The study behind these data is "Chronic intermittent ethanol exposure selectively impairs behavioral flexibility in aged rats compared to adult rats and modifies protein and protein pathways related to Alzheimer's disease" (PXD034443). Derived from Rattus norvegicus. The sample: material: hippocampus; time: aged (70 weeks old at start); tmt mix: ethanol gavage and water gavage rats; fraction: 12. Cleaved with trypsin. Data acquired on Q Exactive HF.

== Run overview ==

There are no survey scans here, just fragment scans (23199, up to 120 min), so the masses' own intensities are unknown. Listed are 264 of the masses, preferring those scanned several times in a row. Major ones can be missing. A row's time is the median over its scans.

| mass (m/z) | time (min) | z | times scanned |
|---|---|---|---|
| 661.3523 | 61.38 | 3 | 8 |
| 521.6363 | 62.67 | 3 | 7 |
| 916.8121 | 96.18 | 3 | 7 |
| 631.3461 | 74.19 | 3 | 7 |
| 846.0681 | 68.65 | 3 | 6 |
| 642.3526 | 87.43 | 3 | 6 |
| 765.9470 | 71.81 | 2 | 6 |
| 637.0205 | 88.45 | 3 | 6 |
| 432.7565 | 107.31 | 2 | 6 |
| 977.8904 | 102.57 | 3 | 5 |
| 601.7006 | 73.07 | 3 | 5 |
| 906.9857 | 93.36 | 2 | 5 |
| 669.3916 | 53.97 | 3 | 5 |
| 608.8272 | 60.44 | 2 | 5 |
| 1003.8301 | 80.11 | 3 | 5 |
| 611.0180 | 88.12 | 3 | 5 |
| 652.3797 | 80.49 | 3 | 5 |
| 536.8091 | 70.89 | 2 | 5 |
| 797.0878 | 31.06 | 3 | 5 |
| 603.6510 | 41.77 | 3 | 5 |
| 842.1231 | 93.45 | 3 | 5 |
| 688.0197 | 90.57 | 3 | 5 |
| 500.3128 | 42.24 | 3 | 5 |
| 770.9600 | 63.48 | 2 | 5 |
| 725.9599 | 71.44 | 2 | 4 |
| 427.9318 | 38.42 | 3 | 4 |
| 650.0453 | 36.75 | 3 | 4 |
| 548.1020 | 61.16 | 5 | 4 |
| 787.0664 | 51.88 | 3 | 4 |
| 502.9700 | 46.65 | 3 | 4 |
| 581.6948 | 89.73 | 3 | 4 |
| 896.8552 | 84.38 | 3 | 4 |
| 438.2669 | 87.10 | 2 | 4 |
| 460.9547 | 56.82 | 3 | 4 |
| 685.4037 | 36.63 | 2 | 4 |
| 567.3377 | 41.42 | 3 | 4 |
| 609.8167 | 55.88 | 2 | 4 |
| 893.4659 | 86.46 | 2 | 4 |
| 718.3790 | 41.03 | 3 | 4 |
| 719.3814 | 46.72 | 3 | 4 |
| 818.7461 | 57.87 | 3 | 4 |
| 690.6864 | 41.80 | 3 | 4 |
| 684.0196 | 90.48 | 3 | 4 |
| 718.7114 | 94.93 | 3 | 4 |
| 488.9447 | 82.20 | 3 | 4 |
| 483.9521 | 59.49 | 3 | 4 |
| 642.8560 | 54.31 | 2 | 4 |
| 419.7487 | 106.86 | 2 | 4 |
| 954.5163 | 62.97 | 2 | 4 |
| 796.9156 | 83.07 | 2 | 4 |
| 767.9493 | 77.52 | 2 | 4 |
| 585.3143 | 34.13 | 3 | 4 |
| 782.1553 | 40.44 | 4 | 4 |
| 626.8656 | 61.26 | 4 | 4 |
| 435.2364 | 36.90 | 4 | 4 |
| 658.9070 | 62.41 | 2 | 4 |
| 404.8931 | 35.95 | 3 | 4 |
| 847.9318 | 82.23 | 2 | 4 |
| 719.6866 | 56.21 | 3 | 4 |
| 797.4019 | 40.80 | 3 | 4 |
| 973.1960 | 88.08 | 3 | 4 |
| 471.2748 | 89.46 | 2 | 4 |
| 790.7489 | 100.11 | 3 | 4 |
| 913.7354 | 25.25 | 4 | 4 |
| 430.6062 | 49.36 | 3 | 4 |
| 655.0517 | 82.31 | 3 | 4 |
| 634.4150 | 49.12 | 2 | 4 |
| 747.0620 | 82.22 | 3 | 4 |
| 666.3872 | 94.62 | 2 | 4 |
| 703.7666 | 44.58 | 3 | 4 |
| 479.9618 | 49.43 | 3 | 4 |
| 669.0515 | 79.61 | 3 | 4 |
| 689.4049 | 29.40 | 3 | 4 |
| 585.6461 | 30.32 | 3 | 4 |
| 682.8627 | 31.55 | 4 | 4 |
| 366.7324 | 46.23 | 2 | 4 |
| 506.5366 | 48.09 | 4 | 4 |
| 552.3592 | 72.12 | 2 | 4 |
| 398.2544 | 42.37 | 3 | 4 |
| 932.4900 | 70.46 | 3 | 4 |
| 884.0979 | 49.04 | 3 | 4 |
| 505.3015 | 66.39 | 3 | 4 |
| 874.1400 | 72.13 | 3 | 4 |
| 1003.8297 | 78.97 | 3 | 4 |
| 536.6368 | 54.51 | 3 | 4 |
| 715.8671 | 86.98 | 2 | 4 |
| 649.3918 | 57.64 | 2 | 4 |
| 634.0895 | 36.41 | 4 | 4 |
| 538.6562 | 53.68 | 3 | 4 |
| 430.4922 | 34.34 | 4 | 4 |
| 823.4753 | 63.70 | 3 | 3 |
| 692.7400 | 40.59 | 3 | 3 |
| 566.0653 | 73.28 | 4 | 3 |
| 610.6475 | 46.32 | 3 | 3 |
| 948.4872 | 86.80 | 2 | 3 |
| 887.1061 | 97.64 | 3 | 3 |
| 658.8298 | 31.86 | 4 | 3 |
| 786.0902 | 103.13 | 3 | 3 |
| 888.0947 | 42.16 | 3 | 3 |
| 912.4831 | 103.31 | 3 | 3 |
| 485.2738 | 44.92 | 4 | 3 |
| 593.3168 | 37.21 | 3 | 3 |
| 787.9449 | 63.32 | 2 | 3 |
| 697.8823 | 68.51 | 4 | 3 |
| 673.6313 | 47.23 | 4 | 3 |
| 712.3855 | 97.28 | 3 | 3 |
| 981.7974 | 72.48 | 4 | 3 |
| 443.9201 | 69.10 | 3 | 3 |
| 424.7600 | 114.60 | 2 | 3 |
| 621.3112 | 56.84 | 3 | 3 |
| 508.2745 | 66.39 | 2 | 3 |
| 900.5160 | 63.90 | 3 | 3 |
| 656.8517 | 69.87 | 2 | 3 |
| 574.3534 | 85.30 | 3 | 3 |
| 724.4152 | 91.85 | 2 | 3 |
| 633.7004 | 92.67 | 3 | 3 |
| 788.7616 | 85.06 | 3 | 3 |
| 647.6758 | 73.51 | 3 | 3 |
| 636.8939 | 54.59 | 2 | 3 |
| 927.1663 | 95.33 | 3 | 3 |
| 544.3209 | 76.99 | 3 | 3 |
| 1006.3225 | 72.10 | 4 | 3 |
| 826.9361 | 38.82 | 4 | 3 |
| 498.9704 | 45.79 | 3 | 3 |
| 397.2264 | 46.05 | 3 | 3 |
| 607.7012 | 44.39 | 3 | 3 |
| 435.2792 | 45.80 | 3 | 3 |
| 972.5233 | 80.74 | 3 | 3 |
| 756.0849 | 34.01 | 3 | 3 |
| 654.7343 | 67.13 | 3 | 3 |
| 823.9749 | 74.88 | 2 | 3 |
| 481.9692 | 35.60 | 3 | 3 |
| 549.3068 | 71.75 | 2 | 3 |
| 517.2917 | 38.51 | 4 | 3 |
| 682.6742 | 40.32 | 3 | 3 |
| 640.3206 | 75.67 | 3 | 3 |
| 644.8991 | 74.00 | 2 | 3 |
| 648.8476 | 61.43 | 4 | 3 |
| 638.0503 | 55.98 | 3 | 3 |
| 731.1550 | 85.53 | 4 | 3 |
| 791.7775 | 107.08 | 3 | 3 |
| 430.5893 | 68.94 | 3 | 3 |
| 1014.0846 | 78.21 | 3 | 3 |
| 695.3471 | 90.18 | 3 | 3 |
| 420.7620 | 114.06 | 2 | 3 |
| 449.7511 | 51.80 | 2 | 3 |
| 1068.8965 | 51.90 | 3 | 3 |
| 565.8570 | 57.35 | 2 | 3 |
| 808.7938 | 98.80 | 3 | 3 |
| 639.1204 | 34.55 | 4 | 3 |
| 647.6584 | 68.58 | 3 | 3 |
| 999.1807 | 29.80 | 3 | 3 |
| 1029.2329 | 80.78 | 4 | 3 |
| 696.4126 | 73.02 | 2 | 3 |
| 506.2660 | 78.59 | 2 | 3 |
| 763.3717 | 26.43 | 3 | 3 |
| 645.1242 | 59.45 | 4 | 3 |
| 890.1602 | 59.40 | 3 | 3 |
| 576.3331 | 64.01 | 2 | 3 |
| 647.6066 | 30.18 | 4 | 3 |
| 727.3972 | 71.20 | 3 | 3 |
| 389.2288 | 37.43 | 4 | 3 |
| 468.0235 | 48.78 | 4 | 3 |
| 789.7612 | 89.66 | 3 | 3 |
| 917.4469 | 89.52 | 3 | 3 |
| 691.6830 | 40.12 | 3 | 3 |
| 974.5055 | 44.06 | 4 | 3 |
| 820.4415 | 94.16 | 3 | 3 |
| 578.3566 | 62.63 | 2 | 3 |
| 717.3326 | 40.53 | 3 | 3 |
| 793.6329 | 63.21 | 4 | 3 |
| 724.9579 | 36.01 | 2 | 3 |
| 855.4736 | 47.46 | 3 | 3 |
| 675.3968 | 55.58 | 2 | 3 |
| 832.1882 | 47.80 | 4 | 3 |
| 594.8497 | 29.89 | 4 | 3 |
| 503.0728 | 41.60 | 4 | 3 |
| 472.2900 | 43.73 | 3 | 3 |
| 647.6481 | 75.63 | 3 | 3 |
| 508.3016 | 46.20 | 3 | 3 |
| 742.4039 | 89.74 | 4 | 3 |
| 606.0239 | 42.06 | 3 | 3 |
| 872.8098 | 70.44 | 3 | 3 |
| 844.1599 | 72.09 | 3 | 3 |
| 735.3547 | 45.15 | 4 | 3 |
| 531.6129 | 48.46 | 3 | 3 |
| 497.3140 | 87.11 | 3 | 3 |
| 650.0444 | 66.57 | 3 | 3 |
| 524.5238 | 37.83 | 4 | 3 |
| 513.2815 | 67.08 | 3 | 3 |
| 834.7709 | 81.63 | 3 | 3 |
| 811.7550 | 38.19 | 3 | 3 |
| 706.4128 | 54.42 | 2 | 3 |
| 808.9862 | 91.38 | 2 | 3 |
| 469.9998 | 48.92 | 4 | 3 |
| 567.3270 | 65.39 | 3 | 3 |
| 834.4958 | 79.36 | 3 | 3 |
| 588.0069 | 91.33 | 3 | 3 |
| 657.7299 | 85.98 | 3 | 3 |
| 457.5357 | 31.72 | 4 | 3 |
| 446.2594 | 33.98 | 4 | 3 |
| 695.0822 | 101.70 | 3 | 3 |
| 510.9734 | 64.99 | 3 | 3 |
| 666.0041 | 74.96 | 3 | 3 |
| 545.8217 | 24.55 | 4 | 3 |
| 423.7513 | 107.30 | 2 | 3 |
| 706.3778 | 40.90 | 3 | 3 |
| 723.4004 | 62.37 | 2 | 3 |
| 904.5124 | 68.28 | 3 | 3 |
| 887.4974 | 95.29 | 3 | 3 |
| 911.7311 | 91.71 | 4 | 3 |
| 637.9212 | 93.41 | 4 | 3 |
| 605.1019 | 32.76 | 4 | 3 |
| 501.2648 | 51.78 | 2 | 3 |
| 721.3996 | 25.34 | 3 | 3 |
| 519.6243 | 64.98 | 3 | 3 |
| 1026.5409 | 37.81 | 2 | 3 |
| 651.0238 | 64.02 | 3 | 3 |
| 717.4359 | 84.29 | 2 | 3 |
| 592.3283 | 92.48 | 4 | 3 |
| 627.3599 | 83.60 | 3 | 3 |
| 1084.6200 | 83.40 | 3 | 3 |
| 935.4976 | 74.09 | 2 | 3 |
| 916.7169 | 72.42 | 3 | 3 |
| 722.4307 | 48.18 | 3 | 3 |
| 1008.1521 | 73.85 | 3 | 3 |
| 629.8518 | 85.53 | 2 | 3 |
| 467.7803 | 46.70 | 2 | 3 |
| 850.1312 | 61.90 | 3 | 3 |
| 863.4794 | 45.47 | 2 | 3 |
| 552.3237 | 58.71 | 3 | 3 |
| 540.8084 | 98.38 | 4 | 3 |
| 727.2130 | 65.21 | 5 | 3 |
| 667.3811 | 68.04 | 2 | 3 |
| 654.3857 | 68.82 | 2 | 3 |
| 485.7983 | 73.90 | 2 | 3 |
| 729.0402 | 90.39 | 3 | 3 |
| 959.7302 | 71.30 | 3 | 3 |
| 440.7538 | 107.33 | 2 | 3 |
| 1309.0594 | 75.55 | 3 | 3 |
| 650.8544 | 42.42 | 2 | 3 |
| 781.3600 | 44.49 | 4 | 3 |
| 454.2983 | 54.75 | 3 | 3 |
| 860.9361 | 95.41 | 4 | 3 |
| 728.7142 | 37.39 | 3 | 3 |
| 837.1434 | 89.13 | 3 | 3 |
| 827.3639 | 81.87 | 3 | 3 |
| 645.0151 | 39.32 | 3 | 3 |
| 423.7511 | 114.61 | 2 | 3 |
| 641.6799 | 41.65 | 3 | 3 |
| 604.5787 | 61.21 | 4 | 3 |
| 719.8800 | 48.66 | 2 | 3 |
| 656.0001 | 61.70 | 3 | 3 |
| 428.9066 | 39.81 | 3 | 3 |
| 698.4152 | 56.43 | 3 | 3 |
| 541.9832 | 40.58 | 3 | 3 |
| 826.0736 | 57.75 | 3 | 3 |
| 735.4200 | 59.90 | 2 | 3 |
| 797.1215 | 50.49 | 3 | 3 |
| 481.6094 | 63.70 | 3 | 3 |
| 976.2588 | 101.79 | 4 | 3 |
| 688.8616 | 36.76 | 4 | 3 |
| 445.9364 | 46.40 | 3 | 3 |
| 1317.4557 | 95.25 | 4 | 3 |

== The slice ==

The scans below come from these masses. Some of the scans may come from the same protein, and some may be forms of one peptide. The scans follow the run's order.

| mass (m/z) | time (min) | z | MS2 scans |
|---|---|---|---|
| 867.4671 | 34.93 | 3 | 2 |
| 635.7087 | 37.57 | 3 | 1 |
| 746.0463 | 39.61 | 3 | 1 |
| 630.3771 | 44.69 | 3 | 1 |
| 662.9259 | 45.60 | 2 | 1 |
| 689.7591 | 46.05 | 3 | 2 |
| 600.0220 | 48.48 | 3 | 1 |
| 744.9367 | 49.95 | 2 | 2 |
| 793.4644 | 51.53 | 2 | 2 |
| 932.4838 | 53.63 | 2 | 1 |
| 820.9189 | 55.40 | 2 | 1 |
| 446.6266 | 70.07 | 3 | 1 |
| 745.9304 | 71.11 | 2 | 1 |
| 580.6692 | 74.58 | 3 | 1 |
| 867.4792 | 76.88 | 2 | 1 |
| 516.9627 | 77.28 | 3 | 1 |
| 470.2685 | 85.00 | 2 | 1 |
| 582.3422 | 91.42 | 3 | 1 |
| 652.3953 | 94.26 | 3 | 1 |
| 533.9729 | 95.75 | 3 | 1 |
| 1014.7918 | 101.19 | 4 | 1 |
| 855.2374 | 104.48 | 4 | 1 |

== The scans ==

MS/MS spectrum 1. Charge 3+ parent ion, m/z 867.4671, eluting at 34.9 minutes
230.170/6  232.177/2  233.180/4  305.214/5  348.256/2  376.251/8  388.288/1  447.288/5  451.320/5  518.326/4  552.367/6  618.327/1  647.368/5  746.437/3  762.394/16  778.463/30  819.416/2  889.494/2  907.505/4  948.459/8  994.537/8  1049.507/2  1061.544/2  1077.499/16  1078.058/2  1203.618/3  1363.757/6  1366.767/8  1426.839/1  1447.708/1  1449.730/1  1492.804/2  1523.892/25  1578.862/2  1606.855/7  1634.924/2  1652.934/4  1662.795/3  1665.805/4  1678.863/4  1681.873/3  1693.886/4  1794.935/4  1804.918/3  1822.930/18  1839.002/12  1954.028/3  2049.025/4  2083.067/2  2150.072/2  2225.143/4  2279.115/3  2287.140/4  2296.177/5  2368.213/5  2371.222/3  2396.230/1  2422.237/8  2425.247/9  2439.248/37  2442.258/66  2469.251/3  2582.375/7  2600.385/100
Assigned peaks:
y1 +K[+304.2071]	451.320
y2 +T	552.367
y4 +PE	778.463
y5 +E	907.505
y6 +S	994.537
y7 +K[+304.2071]	1426.839
y8 +P	1523.892
y9 +E	1652.934
y11 +GE	1839.002
y12 +D	1954.028
y13 +E	2083.067
y15 +AA	2225.143
b1 +[+304.2071]-A	376.251
b2 +A	447.288
b3 +A	518.326
b4 +E	647.368
b5 +D	762.394
b6 +G	819.416
b7 +E	948.459
b8 +E	1077.499
b10 +PK[+304.2071]	1606.855
b11 +S	1693.886
b12 +E	1822.930
b14 +PE	2049.025
b15 +T	2150.072
y5-H2O	889.494
y9-H2O	1634.924
b12-H2O	1804.918
a1	348.256
a8	1049.507
a10	1578.862
a12	1794.935
precursor	2600.385
EPK[+304.2071]S internal	746.437
intact tag	305.214
What it could be:
#1 [+304.2071]-AAAEDGEEPK[+304.2071]SEPETK[+304.2071] (99%)
Protein: DNA repair nuclease/redox regulator APEX1 (Apex1, P43138)

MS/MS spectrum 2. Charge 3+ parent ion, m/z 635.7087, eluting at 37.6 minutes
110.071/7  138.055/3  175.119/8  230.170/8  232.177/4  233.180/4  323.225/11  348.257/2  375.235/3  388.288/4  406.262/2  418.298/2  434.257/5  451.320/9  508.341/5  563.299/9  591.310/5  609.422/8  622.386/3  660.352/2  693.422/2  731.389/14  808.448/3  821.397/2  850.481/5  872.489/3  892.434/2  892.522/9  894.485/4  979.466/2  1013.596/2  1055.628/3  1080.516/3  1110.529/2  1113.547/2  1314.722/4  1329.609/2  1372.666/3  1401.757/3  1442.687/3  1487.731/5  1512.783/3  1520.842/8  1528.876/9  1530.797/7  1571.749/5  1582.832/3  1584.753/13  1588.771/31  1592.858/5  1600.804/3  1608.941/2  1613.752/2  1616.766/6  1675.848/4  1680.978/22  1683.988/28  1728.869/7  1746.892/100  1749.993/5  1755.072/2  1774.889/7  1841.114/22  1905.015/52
Assigned peaks:
y1 +K[+304.2071]	451.320
y5	892.522
b1 +[+304.2071]-E	434.257
b3 +M[+15.9949]K[+304.2071]	1013.596
a1	406.262
What it could be:
#1 [+304.2071]-EM[+15.9949]K[+304.2071]PAC[+57.0215]IK[+304.2071] (90%)
Protein: Mitochondrial Rho GTPase (Rhot1, A1L1L6)
Probable second peptide in the scan: [+304.2071]-EEPAMSM[+15.9949]DANGK[+304.2071], charge 3, m/z 635.32; its peaks: y2 508.341, b2 563.299, y3 622.386, b3 660.352, y4 693.422, b4 731.389, y5 808.448

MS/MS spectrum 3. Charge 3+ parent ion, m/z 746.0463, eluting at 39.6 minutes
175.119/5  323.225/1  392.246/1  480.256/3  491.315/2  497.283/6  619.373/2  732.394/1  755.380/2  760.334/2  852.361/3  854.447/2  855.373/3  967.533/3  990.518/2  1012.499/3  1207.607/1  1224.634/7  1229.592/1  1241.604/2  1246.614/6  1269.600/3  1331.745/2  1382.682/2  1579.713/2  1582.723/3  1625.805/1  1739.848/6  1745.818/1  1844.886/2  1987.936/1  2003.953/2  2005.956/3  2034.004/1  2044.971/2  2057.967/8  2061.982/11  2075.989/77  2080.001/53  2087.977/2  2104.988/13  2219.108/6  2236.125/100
Assigned peaks:
y1 +R	175.119
y4 +PPQ	497.283
y7 +GSN	755.380
y8 +V	854.447
y9 +L	967.533
y11 +QE	1224.634
y15	1745.818
y16 +V	1844.886
b1 +[+304.2071]-S	392.246
b2 +V	491.315
b3 +Q	619.373
b6 +QQD[+21.9819]	1012.499
b8 +QE	1269.600
b9 +L	1382.682
b12 +VGS	1625.805
b13 +N	1739.848
y4-NH3	480.256
y11-NH3	1207.607
b16-NH3	2044.971
a8	1241.604
precursor	2236.125
What it could be:
#1 [+304.2071]-SVQQQDQELVGSNPPQR plus a sodium ion in place of a proton (+21.982 Da), site not determined (90%)
Protein: Isoform DPPX-S of A-type potassium channel modulatory protein DPP6 (Dpp6, P46101-2) (or a close relative)

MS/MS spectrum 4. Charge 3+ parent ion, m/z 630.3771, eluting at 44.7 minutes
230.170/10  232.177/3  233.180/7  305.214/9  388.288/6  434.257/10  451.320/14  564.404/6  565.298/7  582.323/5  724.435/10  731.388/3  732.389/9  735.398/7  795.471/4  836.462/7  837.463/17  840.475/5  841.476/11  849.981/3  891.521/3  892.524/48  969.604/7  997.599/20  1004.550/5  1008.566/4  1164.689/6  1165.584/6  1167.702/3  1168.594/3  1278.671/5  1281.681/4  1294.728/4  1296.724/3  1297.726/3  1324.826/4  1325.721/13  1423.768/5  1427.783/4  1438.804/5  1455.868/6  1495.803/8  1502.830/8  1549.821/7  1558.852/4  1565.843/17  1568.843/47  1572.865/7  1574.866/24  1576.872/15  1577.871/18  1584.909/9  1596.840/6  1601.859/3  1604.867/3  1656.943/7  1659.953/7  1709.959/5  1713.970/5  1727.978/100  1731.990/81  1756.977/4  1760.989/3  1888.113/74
Compared with scan 2, this peptide measures about 15.99 Da lighter. The peaks in common include scan 2's b1, y1 and y5. Shifted by that mass: scan 2's b3 to 997.599.
Assigned peaks:
y1 +K[+304.2071]	451.320
y2 +I	564.404
y3 +C[+57.0215]	724.435
y4 +A	795.471
y5 +P	892.524
y6 +K[+304.2071]	1324.826
y7 +M	1455.868
b1 +[+304.2071]-E	434.257
b2 +M	565.298
b3 +K[+304.2071]	997.599
b6 +PAC[+57.0215]	1325.721
b7 +I	1438.804
a3	969.604
a6	1297.726
intact tag	305.214
What it could be:
#1 [+304.2071]-EMK[+304.2071]PAC[+57.0215]IK[+304.2071] (99%)
Protein: Mitochondrial Rho GTPase (Rhot1, A1L1L6)

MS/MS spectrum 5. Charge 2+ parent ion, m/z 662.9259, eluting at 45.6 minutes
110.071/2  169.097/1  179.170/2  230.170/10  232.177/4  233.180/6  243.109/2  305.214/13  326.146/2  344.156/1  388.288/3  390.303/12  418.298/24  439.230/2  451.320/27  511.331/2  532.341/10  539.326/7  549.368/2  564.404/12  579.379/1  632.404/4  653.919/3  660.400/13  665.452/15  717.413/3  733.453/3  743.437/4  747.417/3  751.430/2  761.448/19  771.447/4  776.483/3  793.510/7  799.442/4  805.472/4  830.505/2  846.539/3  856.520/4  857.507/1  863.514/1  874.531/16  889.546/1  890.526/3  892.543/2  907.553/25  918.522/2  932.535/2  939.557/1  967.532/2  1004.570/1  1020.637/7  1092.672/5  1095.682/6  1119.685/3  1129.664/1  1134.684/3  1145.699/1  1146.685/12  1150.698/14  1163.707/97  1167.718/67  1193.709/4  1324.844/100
Assigned peaks:
y1 +K[+304.2071]	451.320
y2 +I	564.404
y3 +T	665.452
y5 +GA	793.510
y6 +N	907.553
b1 +[+304.2071]-I	418.298
b2 +N	532.341
b4 +GA	660.400
b5 +T	761.448
b6 +I	874.531
y5-NH3	776.483
y6-H2O	889.546
y6-NH3	890.526
b5-H2O	743.437
b6-H2O	856.520
b6-NH3	857.507
a1	390.303
a4	632.404
a5	733.453
a6	846.539
precursor-H2O²⁺	653.919
precursor	1324.844
NGA internal	243.109
NGAT internal	344.156
intact tag	305.214
What it could be:
#1 [+304.2071]-INGATIK[+304.2071] (70%)

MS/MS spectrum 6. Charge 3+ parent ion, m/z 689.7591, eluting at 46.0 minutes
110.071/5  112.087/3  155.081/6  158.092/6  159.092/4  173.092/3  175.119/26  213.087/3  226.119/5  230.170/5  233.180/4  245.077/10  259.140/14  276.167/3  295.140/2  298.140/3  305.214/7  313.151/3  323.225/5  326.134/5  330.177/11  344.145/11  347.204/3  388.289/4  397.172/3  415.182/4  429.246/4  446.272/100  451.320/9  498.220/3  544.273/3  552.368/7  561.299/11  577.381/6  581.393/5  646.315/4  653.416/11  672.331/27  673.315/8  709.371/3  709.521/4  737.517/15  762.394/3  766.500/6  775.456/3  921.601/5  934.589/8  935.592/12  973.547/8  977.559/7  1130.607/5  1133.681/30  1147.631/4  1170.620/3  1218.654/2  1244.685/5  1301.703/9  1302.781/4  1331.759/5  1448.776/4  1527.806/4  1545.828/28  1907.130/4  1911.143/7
Assigned peaks:
y1 +K[+304.2071]	451.320
y2 +T	552.368
y3 +T	653.416
y4 +L	766.500
y6 +PA	934.589
b1 +[+304.2071]-K[+304.2071]	737.517
b3 +PS	921.601
b5 +PD	1133.681
a1	709.521
intact tag	305.214
What it could be:
#1 [+304.2071]-K[+304.2071]PSPDPALTTK[+304.2071] (99%)
Protein: Cadherin EGF LAG seven-pass G-type receptor 2 (Celsr2, Q9QYP2)

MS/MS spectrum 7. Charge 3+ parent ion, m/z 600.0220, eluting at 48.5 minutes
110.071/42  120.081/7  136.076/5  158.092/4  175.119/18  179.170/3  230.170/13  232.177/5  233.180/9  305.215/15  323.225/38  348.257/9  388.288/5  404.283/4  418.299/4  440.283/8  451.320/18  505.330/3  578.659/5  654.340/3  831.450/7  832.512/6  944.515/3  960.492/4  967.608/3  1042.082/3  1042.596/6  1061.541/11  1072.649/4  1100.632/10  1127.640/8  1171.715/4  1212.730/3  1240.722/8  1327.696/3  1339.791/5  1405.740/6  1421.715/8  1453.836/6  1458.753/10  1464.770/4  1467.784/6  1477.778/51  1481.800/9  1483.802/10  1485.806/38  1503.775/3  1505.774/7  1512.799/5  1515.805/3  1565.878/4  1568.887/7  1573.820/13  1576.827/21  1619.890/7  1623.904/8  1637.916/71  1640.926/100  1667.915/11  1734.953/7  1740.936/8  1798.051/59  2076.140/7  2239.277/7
Assigned peaks:
y1 +R	175.119
y7	831.450
y8 +E	960.492
y9 +T	1061.541
b3 +[+304.2071]-K[+304.2071]TE	967.608
b4 +C[+57.0215]	1127.640
b5 +L	1240.722
b6 +V	1339.791
b7 +N	1453.836
y1-NH3	158.092
a5	1212.730
precursor	1798.051
intact tag	305.215
What it could be:
#1 [+304.2071]-K[+304.2071]TEC[+57.0215]LVNLGR (90%)
Protein: Protein-lysine N-methyltransferase SMYD4 (Smyd4, D4AEC7)

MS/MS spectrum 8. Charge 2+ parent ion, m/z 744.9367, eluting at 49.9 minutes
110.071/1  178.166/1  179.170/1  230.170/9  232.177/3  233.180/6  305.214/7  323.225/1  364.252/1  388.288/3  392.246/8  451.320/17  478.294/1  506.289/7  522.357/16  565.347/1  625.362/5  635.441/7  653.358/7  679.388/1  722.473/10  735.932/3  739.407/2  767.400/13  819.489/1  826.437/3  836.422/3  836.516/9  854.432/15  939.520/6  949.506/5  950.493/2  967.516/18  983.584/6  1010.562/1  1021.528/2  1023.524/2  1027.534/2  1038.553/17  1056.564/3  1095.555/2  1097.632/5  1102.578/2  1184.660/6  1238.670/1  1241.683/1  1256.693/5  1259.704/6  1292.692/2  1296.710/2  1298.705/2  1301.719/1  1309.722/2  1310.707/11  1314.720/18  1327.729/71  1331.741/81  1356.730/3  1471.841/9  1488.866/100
Assigned peaks:
y1 +K[+304.2071]	451.320
y2 +A	522.357
y3 +L	635.441
y4 +S	722.473
y5 +N	836.516
y6 +F	983.584
y7 +N	1097.632
b1 +[+304.2071]-S	392.246
b2 +N	506.289
b3 +F	653.358
b4 +N	767.400
b5 +S	854.432
b6 +L	967.516
b7 +A	1038.553
y5-NH3	819.489
b5-H2O	836.422
b6-H2O	949.506
b6-NH3	950.493
b7-NH3	1021.528
a1	364.252
a2	478.294
a3	625.362
a4	739.407
a5	826.437
a6	939.520
a7	1010.562
precursor-H2O²⁺	735.932
precursor	1488.866
intact tag	305.214
What it could be:
#1 [+304.2071]-SNFNSLAK[+304.2071] (99%)
Protein: sn-1-specific diacylglycerol lipase ABHD11 (Abhd11, A0A8I6AS56)

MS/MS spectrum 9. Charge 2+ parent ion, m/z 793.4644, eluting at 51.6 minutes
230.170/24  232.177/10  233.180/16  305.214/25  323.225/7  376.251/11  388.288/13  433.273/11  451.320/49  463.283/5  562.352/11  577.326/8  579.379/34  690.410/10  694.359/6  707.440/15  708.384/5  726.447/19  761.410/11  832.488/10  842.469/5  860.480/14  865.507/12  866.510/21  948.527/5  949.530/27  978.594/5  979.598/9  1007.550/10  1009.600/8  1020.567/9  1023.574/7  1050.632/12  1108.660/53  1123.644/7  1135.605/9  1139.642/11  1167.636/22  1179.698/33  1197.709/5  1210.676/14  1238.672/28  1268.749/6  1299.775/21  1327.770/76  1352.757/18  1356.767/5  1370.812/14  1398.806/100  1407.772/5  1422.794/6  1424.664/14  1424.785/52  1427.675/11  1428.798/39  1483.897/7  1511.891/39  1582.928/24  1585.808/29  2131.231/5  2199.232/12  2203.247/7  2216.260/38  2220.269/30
Assigned peaks:
y1 +K[+304.2071]	451.320
y2 +Q	579.379
y3 +F	726.447
y6 +PSV	1009.600
y8 +GG	1123.644
y9 +S	1210.676
b1 +[+304.2071]-A	376.251
b2 +S	463.283
b4 +GG	577.326
b6 +PS	761.410
b7 +V	860.480
b8 +F	1007.550
b9 +Q	1135.605
y2-NH3	562.352
b7-H2O	842.469
a7	832.488
intact tag	305.214
What it could be:
#1 [+304.2071]-ASGGPSVFQK[+304.2071] (99%)
Protein: Serine/threonine-protein kinase BRSK1 (Brsk1, B2DD29)

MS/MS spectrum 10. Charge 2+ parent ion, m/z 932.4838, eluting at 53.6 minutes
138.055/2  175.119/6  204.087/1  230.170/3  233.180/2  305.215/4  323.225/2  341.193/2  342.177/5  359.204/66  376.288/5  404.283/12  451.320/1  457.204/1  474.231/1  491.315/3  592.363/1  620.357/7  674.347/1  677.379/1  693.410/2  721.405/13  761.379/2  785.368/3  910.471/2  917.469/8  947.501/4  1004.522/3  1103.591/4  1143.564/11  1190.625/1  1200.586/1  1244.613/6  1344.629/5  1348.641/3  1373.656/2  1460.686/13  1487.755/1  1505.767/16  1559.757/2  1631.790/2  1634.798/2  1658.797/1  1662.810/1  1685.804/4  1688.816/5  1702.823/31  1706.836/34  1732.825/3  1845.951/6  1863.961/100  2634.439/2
Assigned peaks:
y1 +R	175.119
y3 +PS	359.204
y4 +D	474.231
y6 +SL	674.347
y7 +S	761.379
y9 +GV	917.469
y11 +PE	1143.564
y12 +T	1244.613
y13 +E	1373.656
y14 +S	1460.686
b1 +[+304.2071]-V	404.283
b2 +S	491.315
b3 +E	620.357
b4 +T	721.405
b6 +PE	947.501
b7 +G	1004.522
b8 +V	1103.591
b9 +S	1190.625
b12 +SLD	1505.767
y3-H2O	341.193
y3-NH3	342.177
y4-NH3	457.204
b12-H2O	1487.755
a1	376.288
a3	592.363
a4	693.410
precursor	1863.961
intact tag	305.215
What it could be:
#1 [+304.2071]-VSETPEGVSSLDPSR (99%)
Protein: Cadherin EGF LAG seven-pass G-type receptor 2 (Celsr2, Q9QYP2)

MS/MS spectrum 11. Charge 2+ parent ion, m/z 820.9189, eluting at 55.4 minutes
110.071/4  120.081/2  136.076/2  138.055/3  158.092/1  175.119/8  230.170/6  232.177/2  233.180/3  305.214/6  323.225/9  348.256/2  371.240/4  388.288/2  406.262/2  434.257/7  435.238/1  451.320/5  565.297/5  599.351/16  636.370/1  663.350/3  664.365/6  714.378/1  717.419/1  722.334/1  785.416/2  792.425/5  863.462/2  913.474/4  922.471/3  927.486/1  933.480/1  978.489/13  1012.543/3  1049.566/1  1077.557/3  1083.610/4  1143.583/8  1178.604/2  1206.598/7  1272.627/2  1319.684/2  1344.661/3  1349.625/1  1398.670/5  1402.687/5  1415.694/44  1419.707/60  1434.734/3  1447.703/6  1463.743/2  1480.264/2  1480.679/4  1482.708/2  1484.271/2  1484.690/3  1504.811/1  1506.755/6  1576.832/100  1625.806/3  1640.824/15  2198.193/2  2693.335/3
Assigned peaks:
y1 +R	175.119
y3 +LM[+15.9949]	435.238
y5 +VE	663.350
b1 +[+304.2071]-E	434.257
b2 +M	565.297
b3 +V	664.365
b4 +Q	792.425
b5 +A	863.462
b6 +D	978.489
b7 +V	1077.557
b8 +E	1206.598
b9 +L	1319.684
y1-NH3	158.092
y3-CH4SO	371.240
y5-CH4SO	599.351
y6-CH4SO	714.378
y7-CH4SO	785.416
y8-CH4SO	913.474
y9-CH4SO	1012.543
y10-CH4SO	1143.583
a1	406.262
a3	636.370
a7	1049.566
a8	1178.604
precursor	1640.824
intact tag	305.214
What it could be:
#1 [+304.2071]-EMVQADVELM[+15.9949]R (99%)
Protein: GDP-mannose 4,6 dehydratase (Gmds, F7FFK9)

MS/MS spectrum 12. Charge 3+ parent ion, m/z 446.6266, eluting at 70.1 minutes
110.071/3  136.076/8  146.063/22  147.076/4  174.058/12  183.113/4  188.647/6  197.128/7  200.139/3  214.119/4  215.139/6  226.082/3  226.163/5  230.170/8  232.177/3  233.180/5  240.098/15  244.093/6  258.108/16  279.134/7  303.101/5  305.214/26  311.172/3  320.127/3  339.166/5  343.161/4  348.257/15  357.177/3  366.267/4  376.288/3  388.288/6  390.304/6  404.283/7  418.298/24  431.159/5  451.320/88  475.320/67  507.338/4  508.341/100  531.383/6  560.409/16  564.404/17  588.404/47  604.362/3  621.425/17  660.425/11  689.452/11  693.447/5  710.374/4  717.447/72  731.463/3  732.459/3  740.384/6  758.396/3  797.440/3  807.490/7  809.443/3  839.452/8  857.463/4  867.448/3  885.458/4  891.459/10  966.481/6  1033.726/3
Assigned peaks:
y1 +K[+304.2071]	451.320
y1²⁺	226.163
y2 +G	508.341
y3 +L	621.425
b1 +[+304.2071]-L	418.298
b2 +G	475.320
b3 +L	588.404
b4 +E	717.447
y4-H2O	732.459
a1	390.304
a3	560.409
a4	689.452
intact tag	305.214
What it could be:
#1 [+304.2071]-LGLELGK[+304.2071] (50%)
#2 [+304.2071]-LGIEIGK[+304.2071] (50%)
Protein: Ribose-phosphate pyrophosphokinase 1 (Prps1, P60892) (or a close relative)

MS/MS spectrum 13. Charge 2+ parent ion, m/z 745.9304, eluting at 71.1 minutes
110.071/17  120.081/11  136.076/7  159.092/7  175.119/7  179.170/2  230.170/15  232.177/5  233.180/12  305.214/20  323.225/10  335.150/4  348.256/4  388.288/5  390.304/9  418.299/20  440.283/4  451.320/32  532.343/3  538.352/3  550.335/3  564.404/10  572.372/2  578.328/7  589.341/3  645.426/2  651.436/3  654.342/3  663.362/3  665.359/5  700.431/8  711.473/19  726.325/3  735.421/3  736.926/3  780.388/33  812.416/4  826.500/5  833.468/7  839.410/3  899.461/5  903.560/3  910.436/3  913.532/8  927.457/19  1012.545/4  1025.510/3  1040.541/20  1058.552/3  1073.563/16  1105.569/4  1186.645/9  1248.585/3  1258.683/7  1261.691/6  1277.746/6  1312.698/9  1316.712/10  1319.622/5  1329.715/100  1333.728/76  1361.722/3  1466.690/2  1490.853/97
Assigned peaks:
y1 +K[+304.2071]	451.320
y2 +L	564.404
y3 +F	711.473
y4 +D	826.500
y5 +S	913.532
y6 +C[+57.0215]	1073.563
b1 +[+304.2071]-L	418.299
b2 +C[+57.0215]	578.328
b3 +S	665.359
b4 +D	780.388
b5 +F	927.457
b6 +L	1040.541
a1	390.304
a2	550.335
a5	899.461
a6	1012.545
precursor-H2O²⁺	736.926
precursor	1490.853
F immonium	120.081
intact tag	305.214
What it could be:
#1 [+304.2071]-LC[+57.0215]SDFLK[+304.2071] (99%)
Protein: SBF1/SBF2 domain-containing protein (6430548M08Rikl, A6IZL7)

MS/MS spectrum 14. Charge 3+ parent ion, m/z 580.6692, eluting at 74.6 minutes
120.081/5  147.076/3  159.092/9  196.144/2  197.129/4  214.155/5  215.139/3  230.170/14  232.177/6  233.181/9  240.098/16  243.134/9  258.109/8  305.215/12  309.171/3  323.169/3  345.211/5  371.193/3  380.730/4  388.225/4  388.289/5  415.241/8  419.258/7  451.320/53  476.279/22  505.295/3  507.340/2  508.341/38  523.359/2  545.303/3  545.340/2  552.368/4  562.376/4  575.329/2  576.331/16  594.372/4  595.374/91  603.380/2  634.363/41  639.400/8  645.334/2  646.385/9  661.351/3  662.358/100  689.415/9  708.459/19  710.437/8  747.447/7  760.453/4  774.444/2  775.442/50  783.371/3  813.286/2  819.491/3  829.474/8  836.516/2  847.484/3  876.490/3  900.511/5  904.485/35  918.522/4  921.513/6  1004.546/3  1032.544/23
Assigned peaks:
y1 +K[+304.2071]	451.320
y2 +G	508.341
y3 +S	595.374
y4 +I	708.459
y5 +Q	836.516
b1 +[+304.2071]-N	419.258
b2 +G	476.279
b3 +W	662.358
b4 +L	775.442
b5 +E	904.485
b6 +Q	1032.544
y5-NH3	819.491
b3-NH3	645.334
a3	634.363
a4	747.447
a5	876.490
a6	1004.546
LE-CO internal	215.139
EQ-H2O internal	240.098
LE internal	243.134
EQ internal	258.109
LEQ internal	371.193
W immonium	159.092
intact tag	305.215
What it could be:
#1 [+304.2071]-NGWLEQISGK[+304.2071] (99%)
Protein: Heterochromatin protein 1-binding protein 3 (Hp1bp3, Q6P747)
Probable second peptide in the scan: [+304.2071]-AEALASAIASTK[+304.2071], charge 3, m/z 581.02; its peaks: b2 505.295, y2 552.368, b3 576.331, y3 639.400, b4 689.415, y4 710.437, b5 760.453, b6 847.484, b7 918.522

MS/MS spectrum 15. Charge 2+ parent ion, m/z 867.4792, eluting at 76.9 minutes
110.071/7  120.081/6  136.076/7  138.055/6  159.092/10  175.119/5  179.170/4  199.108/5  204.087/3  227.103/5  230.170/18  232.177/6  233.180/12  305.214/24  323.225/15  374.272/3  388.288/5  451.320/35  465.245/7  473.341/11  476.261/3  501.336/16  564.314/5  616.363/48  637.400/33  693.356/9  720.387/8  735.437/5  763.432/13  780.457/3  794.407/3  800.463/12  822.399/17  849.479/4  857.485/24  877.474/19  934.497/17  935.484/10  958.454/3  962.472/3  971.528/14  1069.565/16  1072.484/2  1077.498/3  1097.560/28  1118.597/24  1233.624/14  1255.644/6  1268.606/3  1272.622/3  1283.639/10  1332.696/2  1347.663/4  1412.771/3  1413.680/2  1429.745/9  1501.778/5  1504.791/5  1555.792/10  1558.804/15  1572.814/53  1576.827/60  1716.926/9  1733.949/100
Assigned peaks:
y1 +K[+304.2071]	451.320
y2 +W	637.400
y3 +Y	800.463
y4 +G	857.485
y5 +N	971.528
y6 +F	1118.597
y7 +D	1233.624
y8 +V	1332.696
b2 +[+304.2071]-PV	501.336
b3 +D	616.363
b4 +F	763.432
b5 +N	877.474
b6 +G	934.497
b7 +Y	1097.560
b8 +W	1283.639
a1	374.272
a2	473.341
a4	735.437
a5	849.479
a7	1069.565
a8	1255.644
precursor	1733.949
F immonium	120.081
Y immonium	136.076
W immonium	159.092
intact tag	305.214
What it could be:
#1 [+304.2071]-PVDFNGYWK[+304.2071] (99%)
Protein: Retinol-binding protein 1 (Rbp1, P02696)

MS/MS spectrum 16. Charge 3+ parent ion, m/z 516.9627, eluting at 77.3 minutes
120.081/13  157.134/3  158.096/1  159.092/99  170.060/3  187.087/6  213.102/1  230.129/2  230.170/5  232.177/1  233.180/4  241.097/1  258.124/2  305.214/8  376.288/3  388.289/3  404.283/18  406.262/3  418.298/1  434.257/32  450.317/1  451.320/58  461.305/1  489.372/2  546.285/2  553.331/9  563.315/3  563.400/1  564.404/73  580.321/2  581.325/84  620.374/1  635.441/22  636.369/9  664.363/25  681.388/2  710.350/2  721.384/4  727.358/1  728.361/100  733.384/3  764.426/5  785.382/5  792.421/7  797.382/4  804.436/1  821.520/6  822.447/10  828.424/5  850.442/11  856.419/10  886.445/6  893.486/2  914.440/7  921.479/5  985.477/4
Assigned peaks:
y1 +K[+304.2071]	451.320
y2 +L	564.404
y3 +A	635.441
y4 +W	821.520
b1 +[+304.2071]-E	434.257
b2 +F	581.325
b3 +M[+15.9949]	728.361
b4 +W	914.440
b5 +A	985.477
b2-H2O	563.315
b3-CH4SO	664.363
b3-H2O	710.350
b4-CH4SO	850.442
b5-CH4SO	921.479
a1	406.262
a2	553.331
a4	886.445
WA-CO internal	230.129
WA internal	258.124
F immonium	120.081
W immonium	159.092
intact tag	305.214
What it could be:
#1 [+304.2071]-EFM[+15.9949]WALK[+304.2071] (99%)
Protein: Myotrophin (Mtpn, P62775)

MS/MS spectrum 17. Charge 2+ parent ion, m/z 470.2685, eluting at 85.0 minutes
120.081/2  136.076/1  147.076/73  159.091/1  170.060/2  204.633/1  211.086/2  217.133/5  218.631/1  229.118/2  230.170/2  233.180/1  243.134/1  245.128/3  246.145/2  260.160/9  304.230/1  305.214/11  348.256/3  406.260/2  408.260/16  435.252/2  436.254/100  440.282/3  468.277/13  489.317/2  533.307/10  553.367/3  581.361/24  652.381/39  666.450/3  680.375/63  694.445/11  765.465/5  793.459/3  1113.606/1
Assigned peaks: -
What it could be: no peptide assigned

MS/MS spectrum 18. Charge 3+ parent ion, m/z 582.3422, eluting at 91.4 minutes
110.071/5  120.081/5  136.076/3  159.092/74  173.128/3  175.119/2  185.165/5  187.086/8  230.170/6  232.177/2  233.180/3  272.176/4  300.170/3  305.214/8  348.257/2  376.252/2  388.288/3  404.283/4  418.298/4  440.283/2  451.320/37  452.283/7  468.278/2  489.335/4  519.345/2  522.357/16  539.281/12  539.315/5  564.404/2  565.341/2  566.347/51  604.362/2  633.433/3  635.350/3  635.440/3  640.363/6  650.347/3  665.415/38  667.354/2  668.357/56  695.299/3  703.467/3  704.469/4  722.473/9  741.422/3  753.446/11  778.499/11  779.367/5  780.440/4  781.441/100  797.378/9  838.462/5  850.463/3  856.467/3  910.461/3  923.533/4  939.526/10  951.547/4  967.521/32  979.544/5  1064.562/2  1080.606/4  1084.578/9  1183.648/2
Assigned peaks:
y1 +K[+304.2071]	451.320
y2 +D	566.347
y3 +V	665.415
y4 +L	778.499
b1 +[+304.2071]-F	452.283
b2 +S	539.315
b3 +E	668.357
b4 +L	781.441
b5 +W	967.521
b6 +L	1080.606
b3-H2O	650.347
a3	640.363
a4	753.446
a5	939.526
LW-CO internal	272.176
LW internal	300.170
F immonium	120.081
W immonium	159.092
intact tag	305.214
What it could be:
#1 [+304.2071]-FSELWLVDK[+304.2071] (99%)
Protein: RNA helicase (Rig1, A0A8I6GKW7)

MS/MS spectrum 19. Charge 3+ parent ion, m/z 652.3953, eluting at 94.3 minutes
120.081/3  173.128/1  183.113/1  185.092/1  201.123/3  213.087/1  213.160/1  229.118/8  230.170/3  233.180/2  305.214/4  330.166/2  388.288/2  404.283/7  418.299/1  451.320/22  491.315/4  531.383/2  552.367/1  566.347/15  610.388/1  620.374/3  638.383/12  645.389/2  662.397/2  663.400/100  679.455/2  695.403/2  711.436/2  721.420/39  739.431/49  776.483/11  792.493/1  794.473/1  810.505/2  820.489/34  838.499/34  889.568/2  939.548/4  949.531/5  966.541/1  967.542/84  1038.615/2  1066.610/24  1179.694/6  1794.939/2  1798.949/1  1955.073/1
Assigned peaks:
y1 +K[+304.2071]	451.320
y2 +D	566.347
y3 +P	663.400
y4 +L	776.483
y5 +L	889.568
b1 +[+304.2071]-V	404.283
b2 +S	491.315
b3 +F	638.383
b4 +T	739.431
b5 +V	838.499
b6 +E	967.542
b7 +V	1066.610
b8 +L	1179.694
y3-H2O	645.389
b3-H2O	620.374
b4-H2O	721.420
b5-H2O	820.489
b6-H2O	949.531
a3	610.388
a4	711.436
a5	810.505
a6	939.548
a7	1038.615
TV-CO internal	173.128
TV-H2O internal	183.113
PD-CO internal	185.092
TV internal	201.123
PD internal	213.087
VL internal	213.160
VE internal	229.118
TVE internal	330.166
F immonium	120.081
intact tag	305.214
What it could be:
#1 [+304.2071]-VSFTVEVLLPDK[+304.2071] (99%)
Protein: SEC14-like protein 2 (Sec14l2, Q99MS0)

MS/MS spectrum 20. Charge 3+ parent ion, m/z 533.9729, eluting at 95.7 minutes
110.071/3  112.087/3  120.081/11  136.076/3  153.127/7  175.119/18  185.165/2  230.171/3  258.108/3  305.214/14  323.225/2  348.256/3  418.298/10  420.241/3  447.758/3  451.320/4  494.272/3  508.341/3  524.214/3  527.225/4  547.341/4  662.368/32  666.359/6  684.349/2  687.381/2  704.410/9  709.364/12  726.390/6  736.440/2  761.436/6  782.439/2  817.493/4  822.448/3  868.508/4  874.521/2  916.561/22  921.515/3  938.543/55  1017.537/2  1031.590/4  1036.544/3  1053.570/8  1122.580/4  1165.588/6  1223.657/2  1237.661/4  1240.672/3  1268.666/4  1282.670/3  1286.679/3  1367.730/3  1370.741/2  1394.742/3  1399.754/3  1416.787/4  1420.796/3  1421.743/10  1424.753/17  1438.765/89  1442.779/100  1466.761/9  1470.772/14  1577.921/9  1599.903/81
Assigned peaks: -
What it could be: unidentified

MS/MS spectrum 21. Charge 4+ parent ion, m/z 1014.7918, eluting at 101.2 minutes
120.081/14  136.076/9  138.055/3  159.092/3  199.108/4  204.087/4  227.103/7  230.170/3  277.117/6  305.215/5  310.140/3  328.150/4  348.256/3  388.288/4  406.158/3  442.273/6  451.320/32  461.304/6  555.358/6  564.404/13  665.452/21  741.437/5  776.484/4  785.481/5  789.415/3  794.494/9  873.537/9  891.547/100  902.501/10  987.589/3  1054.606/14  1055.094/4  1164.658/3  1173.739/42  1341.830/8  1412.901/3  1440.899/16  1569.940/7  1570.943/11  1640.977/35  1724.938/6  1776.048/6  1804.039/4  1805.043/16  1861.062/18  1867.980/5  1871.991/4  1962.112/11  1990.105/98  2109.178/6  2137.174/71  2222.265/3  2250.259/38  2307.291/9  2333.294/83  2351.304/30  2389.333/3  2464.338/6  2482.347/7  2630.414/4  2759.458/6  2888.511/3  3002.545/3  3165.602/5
Assigned peaks:
y1 +K[+304.2071]	451.320
y2 +L	564.404
y3 +T	665.452
y4 +E	794.494
y5 +P	891.547
y6 +Y	1054.606
b1 +[+304.2071]-H	442.273
b2 +L	555.358
b3 +W	741.437
b4 +K[+304.2071]	1173.739
b6 +PA	1341.830
b7 +V	1440.899
b8 +E	1569.940
b8²⁺	785.481
b9 +A	1640.977
b10 +Y	1804.039
b11 +G	1861.062
b12 +E	1990.105
b13 +F	2137.174
b14 +L	2250.259
b15 +T	2351.304
b16 +M	2482.347
y4-H2O	776.484
y5-H2O	873.537
b15-H2O	2333.294
b16-H2O	2464.338
a7	1412.901
a10	1776.048
a12	1962.112
a13	2109.178
a14	2222.265
PE-CO internal	199.108
PE internal	227.103
EF internal	277.117
PET-H2O internal	310.140
PET internal	328.150
FEE internal	406.158
F immonium	120.081
Y immonium	136.076
W immonium	159.092
intact tag	305.215
b8+i	1570.943
b10+i	1805.043
What it could be:
#1 [+304.2071]-HLWK[+304.2071]PAVEAYGEFLTMFEENYPETLK[+304.2071] selected as M+1 (95%)
Protein: SEC14-like protein 2 (Sec14l2, Q99MS0)

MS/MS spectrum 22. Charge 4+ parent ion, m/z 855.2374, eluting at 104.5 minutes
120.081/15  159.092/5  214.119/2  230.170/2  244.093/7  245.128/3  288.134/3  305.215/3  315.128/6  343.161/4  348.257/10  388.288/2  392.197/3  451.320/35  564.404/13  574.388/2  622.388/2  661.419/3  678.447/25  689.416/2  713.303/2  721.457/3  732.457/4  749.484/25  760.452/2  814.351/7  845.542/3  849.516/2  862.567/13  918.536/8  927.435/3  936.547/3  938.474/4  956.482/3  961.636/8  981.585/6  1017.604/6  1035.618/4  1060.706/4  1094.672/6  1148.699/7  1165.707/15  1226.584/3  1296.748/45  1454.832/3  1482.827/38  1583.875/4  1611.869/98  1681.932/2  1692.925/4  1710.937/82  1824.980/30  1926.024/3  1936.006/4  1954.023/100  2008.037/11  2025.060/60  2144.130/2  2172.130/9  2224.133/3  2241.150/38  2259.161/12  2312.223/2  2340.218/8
Assigned peaks:
y1 +K[+304.2071]	451.320
y2 +I	564.404
y3 +N	678.447
y4 +A	749.484
y5 +L	862.567
y6 +V	961.636
y7 +V	1060.706
b3 +[+304.2071]-K[+304.2071]ED	981.585
b4 +I	1094.672
b5 +A	1165.707
b6 +M	1296.748
b7 +W	1482.827
b8 +E	1611.869
b9 +V	1710.937
b10 +N	1824.980
b11 +E	1954.023
b12 +A	2025.060
b13 +F	2172.130
b14 +S	2259.161
y3-NH3	661.419
y4-NH3	732.457
y5-NH3	845.542
b9-H2O	1692.925
b11-H2O	1936.006
b12-NH3	2008.037
b14-H2O	2241.150
b15-H2O	2340.218
a7	1454.832
a8	1583.875
a11	1926.024
a13	2144.130
VN internal	214.119
NE internal	244.093
NEA internal	315.128
EVN internal	343.161
F immonium	120.081
W immonium	159.092
intact tag	305.215
What it could be:
#1 [+304.2071]-K[+304.2071]EDIAMWEVNEAFSVVVLANIK[+304.2071] (99%)
Protein: Acetyl-CoA acetyltransferase, mitochondrial (Acat1, P17764)

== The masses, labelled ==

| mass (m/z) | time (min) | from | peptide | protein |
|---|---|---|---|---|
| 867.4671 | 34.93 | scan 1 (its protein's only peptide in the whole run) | [+304.2071]-AAAEDGEEPK[+304.2071]SEPETK[+304.2071] | Apex1 (rests on one peptide) |
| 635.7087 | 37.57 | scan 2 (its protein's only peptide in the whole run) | [+304.2071]-EM[+15.9949]K[+304.2071]PAC[+57.0215]IK[+304.2071] | Rhot1 (rests on one peptide) |
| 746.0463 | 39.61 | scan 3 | [+304.2071]-SVQQQDQELVGSNPPQR with a sodium ion in place of a proton (+21.982 Da); the site is not settled | Dpp6 (or a close relative) |
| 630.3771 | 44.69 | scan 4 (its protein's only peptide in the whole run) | [+304.2071]-EMK[+304.2071]PAC[+57.0215]IK[+304.2071] | Rhot1 (rests on one peptide) |
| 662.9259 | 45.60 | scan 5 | [+304.2071]-INGATIK[+304.2071] (uncertain) | - |
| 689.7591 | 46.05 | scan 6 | [+304.2071]-K[+304.2071]PSPDPALTTK[+304.2071] | Celsr2 |
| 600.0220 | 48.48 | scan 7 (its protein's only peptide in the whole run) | [+304.2071]-K[+304.2071]TEC[+57.0215]LVNLGR | Smyd4 (rests on one peptide) |
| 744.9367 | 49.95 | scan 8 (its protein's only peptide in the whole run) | [+304.2071]-SNFNSLAK[+304.2071] | Abhd11 (rests on one peptide) |
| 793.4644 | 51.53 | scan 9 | [+304.2071]-ASGGPSVFQK[+304.2071] | Brsk1 |
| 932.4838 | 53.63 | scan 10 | [+304.2071]-VSETPEGVSSLDPSR | Celsr2 |
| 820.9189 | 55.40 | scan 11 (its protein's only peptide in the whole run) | [+304.2071]-EMVQADVELM[+15.9949]R | Gmds (rests on one peptide) |
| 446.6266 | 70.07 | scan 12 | [+304.2071]-LGLELGK[+304.2071] (I or L uncertain) | Prps1 (or a close relative) |
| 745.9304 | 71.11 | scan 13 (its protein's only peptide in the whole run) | [+304.2071]-LC[+57.0215]SDFLK[+304.2071] | SBF1/SBF2 domain-containing protein (A6IZL7) (rests on one peptide) |
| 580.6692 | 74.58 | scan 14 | [+304.2071]-NGWLEQISGK[+304.2071] | Hp1bp3 |
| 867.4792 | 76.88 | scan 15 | [+304.2071]-PVDFNGYWK[+304.2071] | Rbp1 |
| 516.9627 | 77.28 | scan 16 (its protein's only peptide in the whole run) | [+304.2071]-EFM[+15.9949]WALK[+304.2071] | Mtpn (rests on one peptide) |
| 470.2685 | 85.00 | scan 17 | no label | - |
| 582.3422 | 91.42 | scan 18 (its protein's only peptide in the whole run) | [+304.2071]-FSELWLVDK[+304.2071] | Rig1 (rests on one peptide) |
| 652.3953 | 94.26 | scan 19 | [+304.2071]-VSFTVEVLLPDK[+304.2071] | Sec14l2 |
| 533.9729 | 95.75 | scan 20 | no label | - |
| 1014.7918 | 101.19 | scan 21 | [+304.2071]-HLWK[+304.2071]PAVEAYGEFLTMFEENYPETLK[+304.2071] selected as M+1 | Sec14l2 |
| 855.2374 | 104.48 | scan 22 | [+304.2071]-K[+304.2071]EDIAMWEVNEAFSVVVLANIK[+304.2071] | Acat1 |

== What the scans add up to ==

- Scans 6 and 10: 2 peptides of Cadherin EGF LAG seven-pass G-type receptor 2 (Celsr2, Q9QYP2). These scans cover residues 992-1006 and 1852-1862 of its 2144 residues.
- Scans 19 and 21: 2 peptides of SEC14-like protein 2 (Sec14l2, Q99MS0). These scans cover residues 162-187 and 377-388 of its 403 residues.